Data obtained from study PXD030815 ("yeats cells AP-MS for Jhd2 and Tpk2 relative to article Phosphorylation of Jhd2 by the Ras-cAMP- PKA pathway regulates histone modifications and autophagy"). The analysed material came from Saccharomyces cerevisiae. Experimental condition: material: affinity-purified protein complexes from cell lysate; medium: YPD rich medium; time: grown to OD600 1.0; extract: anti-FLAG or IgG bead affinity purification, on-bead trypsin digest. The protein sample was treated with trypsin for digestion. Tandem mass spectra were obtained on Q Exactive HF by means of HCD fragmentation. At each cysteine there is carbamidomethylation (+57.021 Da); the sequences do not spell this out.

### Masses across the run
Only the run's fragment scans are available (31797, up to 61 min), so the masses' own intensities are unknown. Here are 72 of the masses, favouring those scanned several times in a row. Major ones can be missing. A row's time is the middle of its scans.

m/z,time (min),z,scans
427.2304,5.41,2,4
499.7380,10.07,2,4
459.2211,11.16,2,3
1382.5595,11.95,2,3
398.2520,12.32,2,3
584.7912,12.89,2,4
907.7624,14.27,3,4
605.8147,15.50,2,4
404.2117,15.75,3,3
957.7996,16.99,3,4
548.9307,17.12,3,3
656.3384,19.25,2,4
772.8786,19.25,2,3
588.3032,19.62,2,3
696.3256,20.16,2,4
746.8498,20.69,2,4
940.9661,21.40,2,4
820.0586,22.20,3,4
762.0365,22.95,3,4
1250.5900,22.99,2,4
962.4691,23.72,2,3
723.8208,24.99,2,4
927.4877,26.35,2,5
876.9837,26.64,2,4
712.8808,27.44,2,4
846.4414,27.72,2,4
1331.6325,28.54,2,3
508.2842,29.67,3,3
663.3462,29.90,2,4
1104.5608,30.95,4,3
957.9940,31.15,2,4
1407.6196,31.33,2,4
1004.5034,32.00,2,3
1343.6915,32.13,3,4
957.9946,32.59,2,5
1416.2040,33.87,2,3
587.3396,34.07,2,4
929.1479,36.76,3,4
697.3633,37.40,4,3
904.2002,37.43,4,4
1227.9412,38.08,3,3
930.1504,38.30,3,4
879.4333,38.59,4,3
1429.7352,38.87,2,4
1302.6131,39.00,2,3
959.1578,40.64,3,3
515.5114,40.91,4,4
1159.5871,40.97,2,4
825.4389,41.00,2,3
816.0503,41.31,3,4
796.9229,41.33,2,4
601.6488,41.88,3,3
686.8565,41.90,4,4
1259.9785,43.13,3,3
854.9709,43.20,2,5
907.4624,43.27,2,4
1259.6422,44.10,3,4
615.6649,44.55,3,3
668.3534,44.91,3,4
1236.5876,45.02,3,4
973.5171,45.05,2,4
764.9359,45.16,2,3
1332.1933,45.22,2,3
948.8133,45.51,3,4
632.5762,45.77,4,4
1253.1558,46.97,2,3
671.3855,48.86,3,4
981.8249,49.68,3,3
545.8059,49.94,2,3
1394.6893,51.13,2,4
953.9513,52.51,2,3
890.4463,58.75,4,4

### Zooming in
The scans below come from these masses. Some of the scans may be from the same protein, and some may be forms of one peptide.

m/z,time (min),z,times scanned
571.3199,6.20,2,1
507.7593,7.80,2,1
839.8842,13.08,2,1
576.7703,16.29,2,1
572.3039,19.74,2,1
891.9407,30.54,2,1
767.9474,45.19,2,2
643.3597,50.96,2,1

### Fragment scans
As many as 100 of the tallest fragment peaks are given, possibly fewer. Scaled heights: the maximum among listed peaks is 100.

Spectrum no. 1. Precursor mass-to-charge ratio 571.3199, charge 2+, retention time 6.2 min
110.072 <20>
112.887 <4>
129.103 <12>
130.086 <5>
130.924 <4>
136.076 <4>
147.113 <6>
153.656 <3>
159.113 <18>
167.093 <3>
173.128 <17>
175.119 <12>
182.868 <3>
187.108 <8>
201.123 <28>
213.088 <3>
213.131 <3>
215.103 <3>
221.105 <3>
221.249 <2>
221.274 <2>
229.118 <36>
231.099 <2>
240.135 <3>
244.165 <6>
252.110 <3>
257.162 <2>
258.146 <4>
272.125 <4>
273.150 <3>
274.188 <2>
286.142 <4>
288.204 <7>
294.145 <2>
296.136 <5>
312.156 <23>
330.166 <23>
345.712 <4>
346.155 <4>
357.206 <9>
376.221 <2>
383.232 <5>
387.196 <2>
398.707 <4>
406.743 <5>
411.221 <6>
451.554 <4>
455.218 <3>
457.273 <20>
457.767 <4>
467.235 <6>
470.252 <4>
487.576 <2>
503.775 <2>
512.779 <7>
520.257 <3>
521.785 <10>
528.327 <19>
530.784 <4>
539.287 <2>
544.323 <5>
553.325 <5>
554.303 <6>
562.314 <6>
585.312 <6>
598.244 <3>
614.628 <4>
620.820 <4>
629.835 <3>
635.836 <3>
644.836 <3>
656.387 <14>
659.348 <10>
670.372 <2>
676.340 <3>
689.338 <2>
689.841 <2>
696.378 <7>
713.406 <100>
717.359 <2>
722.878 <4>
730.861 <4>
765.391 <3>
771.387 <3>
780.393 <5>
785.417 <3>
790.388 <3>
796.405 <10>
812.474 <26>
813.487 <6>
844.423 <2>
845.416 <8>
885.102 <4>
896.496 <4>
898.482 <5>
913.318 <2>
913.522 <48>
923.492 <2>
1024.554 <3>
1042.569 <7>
Putative IDs:
- VETVGQAGRPK - 99%
Annotation:
- y1-H2O, 129.10
- y1-NH3, 130.09
- y1, 147.11
- a2, 201.12
- int. ET-H2O, 213.09
- b2, 229.12
- int. ET, 231.10
- int. TVG-H2O, 240.14
- y2, 244.17
- int. TVG, 258.15
- b3-H2O, 312.16
- b3, 330.17
- y7^2, 357.21
- y8^2, 406.74
- b4-H2O, 411.22
- y9^2, 457.27
- y10-H2O^2, 512.78
- y10^2, 521.79
- y5, 528.33
- precursor-H2O^2, 562.31
- y6, 656.39
- y7-NH3, 696.38
- y7, 713.41
- y8, 812.47
- y9-NH3, 896.50
- b9, 898.48
- y9, 913.52
- y10-H2O, 1024.55
- y10, 1042.57

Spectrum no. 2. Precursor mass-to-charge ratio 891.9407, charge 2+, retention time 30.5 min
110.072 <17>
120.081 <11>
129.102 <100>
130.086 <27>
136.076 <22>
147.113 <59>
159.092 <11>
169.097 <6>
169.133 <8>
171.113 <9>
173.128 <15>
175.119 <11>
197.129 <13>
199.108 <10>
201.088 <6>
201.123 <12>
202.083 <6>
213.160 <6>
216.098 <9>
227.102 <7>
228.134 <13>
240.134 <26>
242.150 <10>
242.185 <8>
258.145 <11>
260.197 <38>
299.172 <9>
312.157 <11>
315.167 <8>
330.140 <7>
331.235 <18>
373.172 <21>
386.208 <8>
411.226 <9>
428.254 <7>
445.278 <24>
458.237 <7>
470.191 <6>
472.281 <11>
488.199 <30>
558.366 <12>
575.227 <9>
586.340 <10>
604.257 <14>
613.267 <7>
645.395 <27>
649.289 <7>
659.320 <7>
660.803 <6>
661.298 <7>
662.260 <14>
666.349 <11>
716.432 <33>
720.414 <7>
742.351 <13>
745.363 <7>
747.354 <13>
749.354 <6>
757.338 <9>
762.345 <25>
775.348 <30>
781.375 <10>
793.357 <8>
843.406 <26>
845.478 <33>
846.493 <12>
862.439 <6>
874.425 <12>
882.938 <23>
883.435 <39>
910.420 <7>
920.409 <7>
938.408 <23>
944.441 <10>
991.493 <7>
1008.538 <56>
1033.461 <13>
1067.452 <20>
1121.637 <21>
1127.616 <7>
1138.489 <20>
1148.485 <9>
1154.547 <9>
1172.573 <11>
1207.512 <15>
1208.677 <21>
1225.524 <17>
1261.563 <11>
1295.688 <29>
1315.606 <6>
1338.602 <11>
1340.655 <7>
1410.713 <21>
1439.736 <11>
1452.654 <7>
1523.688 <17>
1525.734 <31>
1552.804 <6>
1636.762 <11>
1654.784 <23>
Putative IDs:
- KEDDSSLYEASLNALK - 99%
Annotation:
- y1-H2O, 129.10
- y1-NH3, 130.09
- imm(Y), 136.08
- y1, 147.11
- int. SL-CO, 173.13
- int. EA, 201.09
- int. SL, 201.12
- int. LN, 228.13
- b2-H2O, 240.13
- y2-H2O, 242.19
- b2, 258.15
- y2, 260.20
- int. LNA, 299.17
- int. SLN, 315.17
- y3, 331.24
- b3, 373.17
- y4-NH3, 428.25
- y4, 445.28
- b4-H2O, 470.19
- b4, 488.20
- y5, 558.37
- b5, 575.23
- b11-H2O^2, 604.26
- b11^2, 613.27
- y6, 645.40
- b12-H2O^2, 660.80
- b12-NH3^2, 661.30
- b6, 662.26
- y7, 716.43
- a7, 747.35
- b7-H2O, 757.34
- b14^2, 762.35
- b7, 775.35
- y8, 845.48
- precursor-H2O^2, 882.94
- precursor-NH3^2, 883.44
- a8, 910.42
- b8-H2O, 920.41
- b8, 938.41
- y9, 1008.54
- b9, 1067.45
- b10, 1138.49
- b11-H2O, 1207.51
- b11, 1225.52
- y12, 1295.69
- b12, 1338.60
- y13, 1410.71
- b13, 1452.65
- b14, 1523.69
- y14, 1525.73
- b15, 1636.76
- y15, 1654.78

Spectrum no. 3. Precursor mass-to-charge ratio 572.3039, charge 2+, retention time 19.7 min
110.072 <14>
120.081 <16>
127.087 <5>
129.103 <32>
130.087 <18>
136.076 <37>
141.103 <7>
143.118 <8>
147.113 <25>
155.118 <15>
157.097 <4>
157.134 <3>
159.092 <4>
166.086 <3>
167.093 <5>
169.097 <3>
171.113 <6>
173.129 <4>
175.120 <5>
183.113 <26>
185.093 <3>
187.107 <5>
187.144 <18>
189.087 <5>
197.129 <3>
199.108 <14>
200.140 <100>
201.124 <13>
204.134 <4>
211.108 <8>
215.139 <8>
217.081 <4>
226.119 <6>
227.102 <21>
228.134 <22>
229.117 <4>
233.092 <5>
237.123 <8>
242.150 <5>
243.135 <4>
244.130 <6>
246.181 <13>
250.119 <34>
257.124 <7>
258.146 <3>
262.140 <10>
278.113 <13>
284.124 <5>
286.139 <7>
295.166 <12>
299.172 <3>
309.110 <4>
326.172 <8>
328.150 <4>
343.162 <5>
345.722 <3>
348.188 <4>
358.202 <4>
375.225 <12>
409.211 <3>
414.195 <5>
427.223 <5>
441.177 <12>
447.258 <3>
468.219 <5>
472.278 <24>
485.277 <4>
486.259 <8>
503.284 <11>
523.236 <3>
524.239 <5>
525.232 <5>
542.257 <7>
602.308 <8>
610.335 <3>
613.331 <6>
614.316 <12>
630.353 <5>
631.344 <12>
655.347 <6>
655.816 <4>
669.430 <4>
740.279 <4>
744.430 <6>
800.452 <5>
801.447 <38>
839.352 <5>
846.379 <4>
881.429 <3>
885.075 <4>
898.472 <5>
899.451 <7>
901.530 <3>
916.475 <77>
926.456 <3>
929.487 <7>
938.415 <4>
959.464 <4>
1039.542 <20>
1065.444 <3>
Putative IDs:
- NLDGLQQLDK - 99%
Annotation:
- y1-H2O, 129.10
- y1-NH3, 130.09
- y1, 147.11
- a2, 200.14
- b2-NH3, 211.11
- b2, 228.13
- y2-H2O, 244.13
- y2, 262.14
- int. LDG, 286.14
- int. GLQ, 299.17
- b3, 343.16
- y3-NH3, 358.20
- y3, 375.23
- y4-H2O, 485.28
- y4-NH3, 486.26
- y4, 503.28
- y5-H2O, 613.33
- y5-NH3, 614.32
- y5, 631.34
- y6, 744.43
- y7, 801.45
- y8-H2O, 898.47
- y8-NH3, 899.45
- y8, 916.48

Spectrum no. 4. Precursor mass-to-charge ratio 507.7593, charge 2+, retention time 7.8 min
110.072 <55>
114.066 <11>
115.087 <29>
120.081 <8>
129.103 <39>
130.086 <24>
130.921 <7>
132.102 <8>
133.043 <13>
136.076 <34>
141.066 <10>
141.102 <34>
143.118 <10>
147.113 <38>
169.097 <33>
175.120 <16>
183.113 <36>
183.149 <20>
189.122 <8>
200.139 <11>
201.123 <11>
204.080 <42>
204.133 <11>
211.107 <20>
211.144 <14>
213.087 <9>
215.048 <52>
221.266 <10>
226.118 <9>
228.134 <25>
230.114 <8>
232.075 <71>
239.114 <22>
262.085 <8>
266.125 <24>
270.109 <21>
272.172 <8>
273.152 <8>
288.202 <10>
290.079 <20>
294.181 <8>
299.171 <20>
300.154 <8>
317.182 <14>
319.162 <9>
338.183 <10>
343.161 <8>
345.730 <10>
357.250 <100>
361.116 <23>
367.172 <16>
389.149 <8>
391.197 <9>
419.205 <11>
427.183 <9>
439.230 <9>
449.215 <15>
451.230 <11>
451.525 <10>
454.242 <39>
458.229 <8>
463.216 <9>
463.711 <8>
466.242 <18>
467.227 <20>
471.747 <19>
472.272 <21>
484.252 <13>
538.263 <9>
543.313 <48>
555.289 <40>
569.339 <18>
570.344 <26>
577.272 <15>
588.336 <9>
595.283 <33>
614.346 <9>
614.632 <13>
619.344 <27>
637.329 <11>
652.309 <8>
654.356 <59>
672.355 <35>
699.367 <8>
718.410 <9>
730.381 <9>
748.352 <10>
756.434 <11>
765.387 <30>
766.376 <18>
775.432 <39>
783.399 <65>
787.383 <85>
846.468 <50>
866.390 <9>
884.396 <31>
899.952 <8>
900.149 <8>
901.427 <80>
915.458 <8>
Putative IDs:
- LNDEGEPIK - 99%
Annotation:
- y1-H2O, 129.10
- y1-NH3, 130.09
- y1, 147.11
- a2, 200.14
- b2-NH3, 211.11
- b2, 228.13
- b3, 343.16
- y3, 357.25
- y5, 543.31
- y6, 672.36
- y7, 787.38
- y8-NH3, 884.40
- y8, 901.43

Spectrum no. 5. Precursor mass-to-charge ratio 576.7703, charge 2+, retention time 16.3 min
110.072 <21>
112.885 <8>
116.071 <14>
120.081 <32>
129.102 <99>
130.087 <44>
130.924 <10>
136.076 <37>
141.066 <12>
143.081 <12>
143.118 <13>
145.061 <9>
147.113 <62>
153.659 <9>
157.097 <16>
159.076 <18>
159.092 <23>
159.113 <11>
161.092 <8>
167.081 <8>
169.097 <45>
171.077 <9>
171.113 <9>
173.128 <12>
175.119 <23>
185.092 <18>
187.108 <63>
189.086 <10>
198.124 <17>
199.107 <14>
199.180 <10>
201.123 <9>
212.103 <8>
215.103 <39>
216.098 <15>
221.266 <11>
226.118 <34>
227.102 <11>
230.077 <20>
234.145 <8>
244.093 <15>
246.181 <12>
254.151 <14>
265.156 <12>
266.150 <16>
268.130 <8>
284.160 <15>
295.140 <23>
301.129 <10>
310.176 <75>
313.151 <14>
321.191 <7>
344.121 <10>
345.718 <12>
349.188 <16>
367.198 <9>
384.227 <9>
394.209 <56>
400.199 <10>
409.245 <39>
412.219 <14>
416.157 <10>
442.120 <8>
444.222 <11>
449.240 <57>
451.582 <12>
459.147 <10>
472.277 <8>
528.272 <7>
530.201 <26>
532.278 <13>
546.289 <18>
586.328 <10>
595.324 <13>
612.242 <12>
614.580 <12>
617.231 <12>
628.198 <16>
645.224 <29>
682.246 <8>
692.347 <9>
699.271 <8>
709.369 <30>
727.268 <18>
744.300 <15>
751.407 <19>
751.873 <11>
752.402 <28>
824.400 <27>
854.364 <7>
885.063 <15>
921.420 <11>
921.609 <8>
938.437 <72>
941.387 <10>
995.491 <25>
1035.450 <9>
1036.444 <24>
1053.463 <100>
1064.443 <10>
Putative IDs:
- VDNDNWVYK - 99%
Annotation:
- y1-H2O, 129.10
- y1-NH3, 130.09
- imm(Y), 136.08
- y1, 147.11
- imm(W), 159.09
- a2, 187.11
- b2, 215.10
- y2, 310.18
- int. NDN, 344.12
- int. NWV, 400.20
- y3, 409.25
- int. DNW, 416.16
- int. DNDN, 459.15
- int. NDNW, 530.20
- y4, 595.32
- y5-NH3, 692.35
- y5, 709.37
- b6-NH3, 727.27
- b6, 744.30
- y6, 824.40
- y7, 938.44
- y8-H2O, 1035.45
- y8-NH3, 1036.44
- y8, 1053.46

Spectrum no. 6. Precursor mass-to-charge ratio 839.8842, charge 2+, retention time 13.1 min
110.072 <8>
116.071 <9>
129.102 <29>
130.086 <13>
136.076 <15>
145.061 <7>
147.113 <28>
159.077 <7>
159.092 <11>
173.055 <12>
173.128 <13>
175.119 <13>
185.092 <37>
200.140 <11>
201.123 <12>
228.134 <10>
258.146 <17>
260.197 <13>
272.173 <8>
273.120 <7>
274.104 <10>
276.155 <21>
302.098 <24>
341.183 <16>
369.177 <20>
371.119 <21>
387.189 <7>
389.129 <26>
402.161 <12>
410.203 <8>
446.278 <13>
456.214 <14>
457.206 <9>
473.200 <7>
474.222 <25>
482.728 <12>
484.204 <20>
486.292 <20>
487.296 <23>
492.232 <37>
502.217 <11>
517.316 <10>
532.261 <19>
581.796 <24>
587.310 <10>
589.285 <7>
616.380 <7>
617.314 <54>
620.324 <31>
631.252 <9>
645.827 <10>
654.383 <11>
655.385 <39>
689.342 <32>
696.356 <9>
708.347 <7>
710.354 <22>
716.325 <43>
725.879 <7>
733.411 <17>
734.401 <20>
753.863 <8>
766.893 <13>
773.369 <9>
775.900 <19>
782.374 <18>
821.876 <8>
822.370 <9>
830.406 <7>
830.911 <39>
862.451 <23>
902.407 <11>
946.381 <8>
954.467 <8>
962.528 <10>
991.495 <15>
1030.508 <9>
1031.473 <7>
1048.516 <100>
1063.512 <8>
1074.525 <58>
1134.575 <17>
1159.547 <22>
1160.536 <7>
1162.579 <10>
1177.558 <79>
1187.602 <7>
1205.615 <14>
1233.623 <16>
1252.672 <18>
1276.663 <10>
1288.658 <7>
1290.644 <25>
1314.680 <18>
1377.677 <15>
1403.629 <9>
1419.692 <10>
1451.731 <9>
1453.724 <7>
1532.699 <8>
Putative IDs:
- N(deam)GESLEGEEIKSEEK - 99%
Annotation:
- y1-H2O, 129.10
- y1-NH3, 130.09
- a2, 145.06
- y1, 147.11
- b2, 173.06
- int. SL-CO, 173.13
- int. SL, 201.12
- y2-H2O, 258.15
- a3, 274.10
- y2, 276.16
- b3, 302.10
- b4-H2O, 371.12
- y3-H2O, 387.19
- b4, 389.13
- y4-H2O, 474.22
- b5-H2O, 484.20
- y4, 492.23
- b5, 502.22
- y10^2, 589.29
- y5, 620.32
- b6, 631.25
- y11^2, 645.83
- y12^2, 689.34
- y6, 733.41
- y13^2, 753.86
- y14-H2O^2, 773.37
- y14^2, 782.37
- y7, 862.45
- y8, 991.50
- y9-H2O, 1030.51
- y9, 1048.52
- y10-H2O, 1159.55
- y10-NH3, 1160.54
- y10, 1177.56
- y11, 1290.64
- y12, 1377.68
- b13, 1403.63

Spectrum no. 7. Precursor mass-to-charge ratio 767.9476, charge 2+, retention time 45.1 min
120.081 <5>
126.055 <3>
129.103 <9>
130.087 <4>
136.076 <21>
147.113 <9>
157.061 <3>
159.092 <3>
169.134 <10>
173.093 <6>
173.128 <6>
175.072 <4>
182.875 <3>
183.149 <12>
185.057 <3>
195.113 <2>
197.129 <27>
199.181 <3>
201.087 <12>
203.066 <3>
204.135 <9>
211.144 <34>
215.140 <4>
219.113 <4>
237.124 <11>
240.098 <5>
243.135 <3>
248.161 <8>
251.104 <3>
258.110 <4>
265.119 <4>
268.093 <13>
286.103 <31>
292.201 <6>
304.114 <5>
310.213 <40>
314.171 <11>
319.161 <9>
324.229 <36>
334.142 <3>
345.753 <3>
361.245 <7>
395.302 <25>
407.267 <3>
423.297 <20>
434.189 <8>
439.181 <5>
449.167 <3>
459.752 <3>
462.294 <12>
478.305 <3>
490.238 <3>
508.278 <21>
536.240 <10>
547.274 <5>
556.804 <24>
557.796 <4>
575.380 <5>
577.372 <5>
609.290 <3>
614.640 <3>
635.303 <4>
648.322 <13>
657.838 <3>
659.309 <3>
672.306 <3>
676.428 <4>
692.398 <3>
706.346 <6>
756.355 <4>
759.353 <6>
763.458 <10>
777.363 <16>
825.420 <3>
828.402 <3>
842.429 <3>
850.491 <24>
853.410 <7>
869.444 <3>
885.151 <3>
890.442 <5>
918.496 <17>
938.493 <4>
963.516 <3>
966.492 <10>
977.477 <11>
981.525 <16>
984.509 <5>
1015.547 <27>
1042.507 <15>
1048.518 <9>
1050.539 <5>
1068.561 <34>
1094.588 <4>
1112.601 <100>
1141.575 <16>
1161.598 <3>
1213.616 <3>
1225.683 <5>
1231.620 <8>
Putative IDs:
- VPLLPPPEDVAFLK - 99%
Annotation:
- imm(F), 120.08
- y1-H2O, 129.10
- y1-NH3, 130.09
- y1, 147.11
- a2, 169.13
- b2, 197.13
- b3-H2O, 292.20
- b3, 310.21
- int. PLL, 324.23
- a4, 395.30
- y3, 407.27
- b4, 423.30
- int. PPED, 439.18
- y8^2, 459.75
- y4, 478.31
- y9^2, 508.28
- int. PPPED, 536.24
- y10^2, 556.80
- y5, 577.37
- int. PPEDVA, 609.29
- int. PPPEDV, 635.30
- int. PEDVAF, 659.31
- y6, 692.40
- y8, 918.50
- y9, 1015.55
- y10-H2O, 1094.59
- y10, 1112.60
- y11, 1225.68

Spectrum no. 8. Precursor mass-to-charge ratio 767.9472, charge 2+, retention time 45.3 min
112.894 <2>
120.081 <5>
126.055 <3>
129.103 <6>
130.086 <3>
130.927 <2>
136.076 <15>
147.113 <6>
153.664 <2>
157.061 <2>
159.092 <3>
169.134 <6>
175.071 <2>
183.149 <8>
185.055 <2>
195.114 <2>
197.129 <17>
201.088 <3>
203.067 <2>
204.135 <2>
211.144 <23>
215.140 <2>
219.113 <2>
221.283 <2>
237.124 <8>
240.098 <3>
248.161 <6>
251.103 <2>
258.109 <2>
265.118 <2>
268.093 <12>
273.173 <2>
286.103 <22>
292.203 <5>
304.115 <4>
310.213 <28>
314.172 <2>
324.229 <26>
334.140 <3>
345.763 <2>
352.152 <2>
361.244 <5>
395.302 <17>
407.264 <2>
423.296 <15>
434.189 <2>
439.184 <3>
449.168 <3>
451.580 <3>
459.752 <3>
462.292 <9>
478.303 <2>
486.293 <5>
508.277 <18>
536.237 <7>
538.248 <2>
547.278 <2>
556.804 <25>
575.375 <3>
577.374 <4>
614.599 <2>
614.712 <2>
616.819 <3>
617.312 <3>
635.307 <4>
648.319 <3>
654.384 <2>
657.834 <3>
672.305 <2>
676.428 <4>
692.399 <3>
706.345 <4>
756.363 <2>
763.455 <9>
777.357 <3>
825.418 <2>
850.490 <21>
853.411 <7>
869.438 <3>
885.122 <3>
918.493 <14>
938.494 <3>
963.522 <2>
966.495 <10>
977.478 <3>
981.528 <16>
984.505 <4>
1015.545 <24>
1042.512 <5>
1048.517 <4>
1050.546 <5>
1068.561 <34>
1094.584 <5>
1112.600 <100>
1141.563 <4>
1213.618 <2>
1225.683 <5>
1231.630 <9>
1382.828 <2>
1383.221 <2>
The same precursor as scan 7 and at about the same time. The peaks in common include that scan's y6, y8, y8^2, y9, y9^2, y10, y10^2 and y11.
Putative IDs:
- VPLLPPPEDVAFLK - 99%
Annotation:
- imm(F), 120.08
- y1-H2O, 129.10
- y1-NH3, 130.09
- y1, 147.11
- a2, 169.13
- b2, 197.13
- b3-H2O, 292.20
- b3, 310.21
- int. PLL, 324.23
- a4, 395.30
- y3, 407.26
- b4, 423.30
- int. PPED, 439.18
- y8^2, 459.75
- y4, 478.30
- y9^2, 508.28
- int. PPPED, 536.24
- int. PPEDV, 538.25
- y10^2, 556.80
- y5, 577.37
- int. PPPEDV, 635.31
- y6, 692.40
- y8, 918.49
- y9, 1015.55
- y10-H2O, 1094.58
- y10, 1112.60
- y11, 1225.68

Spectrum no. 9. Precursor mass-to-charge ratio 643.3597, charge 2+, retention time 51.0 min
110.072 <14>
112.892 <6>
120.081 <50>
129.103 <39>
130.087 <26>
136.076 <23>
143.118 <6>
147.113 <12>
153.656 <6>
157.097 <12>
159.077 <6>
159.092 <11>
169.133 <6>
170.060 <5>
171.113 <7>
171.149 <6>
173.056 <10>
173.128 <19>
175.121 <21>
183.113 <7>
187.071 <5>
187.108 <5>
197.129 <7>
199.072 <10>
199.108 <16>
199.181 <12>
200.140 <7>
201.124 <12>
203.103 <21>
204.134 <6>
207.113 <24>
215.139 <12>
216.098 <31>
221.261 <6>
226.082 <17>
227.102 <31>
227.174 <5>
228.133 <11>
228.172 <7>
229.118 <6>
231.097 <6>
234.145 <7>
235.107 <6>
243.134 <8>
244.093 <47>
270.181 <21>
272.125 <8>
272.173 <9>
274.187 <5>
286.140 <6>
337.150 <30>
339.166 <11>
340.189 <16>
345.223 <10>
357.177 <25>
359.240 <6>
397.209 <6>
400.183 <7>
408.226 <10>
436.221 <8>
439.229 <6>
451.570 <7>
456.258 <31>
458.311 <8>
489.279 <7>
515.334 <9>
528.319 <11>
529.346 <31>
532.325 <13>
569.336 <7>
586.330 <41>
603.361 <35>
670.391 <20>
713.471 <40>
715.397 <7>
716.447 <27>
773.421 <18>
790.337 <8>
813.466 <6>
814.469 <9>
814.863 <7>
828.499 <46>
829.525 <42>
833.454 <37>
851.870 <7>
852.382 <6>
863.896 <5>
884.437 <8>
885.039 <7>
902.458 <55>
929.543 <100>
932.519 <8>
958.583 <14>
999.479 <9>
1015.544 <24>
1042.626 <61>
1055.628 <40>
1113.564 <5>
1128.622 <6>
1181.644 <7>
Putative IDs:
- NELTDAIALAVR - 99%
Annotation:
- y1, 175.12
- a2, 216.10
- b2-H2O, 226.08
- b2, 244.09
- y2, 274.19
- b3-H2O, 339.17
- y3, 345.22
- b3, 357.18
- y4, 458.31
- y5, 529.35
- y11^2, 586.33
- y7, 713.47
- y8, 828.50
- y9, 929.54
- y10, 1042.63

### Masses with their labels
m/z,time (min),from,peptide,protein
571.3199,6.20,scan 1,VETVGQAGRPK,RPN1
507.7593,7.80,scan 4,LNDEGEPIK,RPN1
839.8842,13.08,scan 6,N(deam)GESLEGEEIKSEEK,RPN1
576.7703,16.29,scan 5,VDNDNWVYK,RPN1
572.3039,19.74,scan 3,NLDGLQQLDK,RPN1
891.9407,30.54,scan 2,KEDDSSLYEASLNALK,RPN1
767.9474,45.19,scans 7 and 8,VPLLPPPEDVAFLK,RPN1
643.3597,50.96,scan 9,NELTDAIALAVR,RPN1

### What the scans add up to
- Scans 1, 2, 3, 4, 5, 6, 7, 8 and 9: 8 peptides of 26S proteasome regulatory subunit RPN1 (RPN1, P38764). These scans cover residues 57-72, 253-266, 276-287, 401-409, 429-438, 692-706, 916-924 and 933-943 of its 993 residues.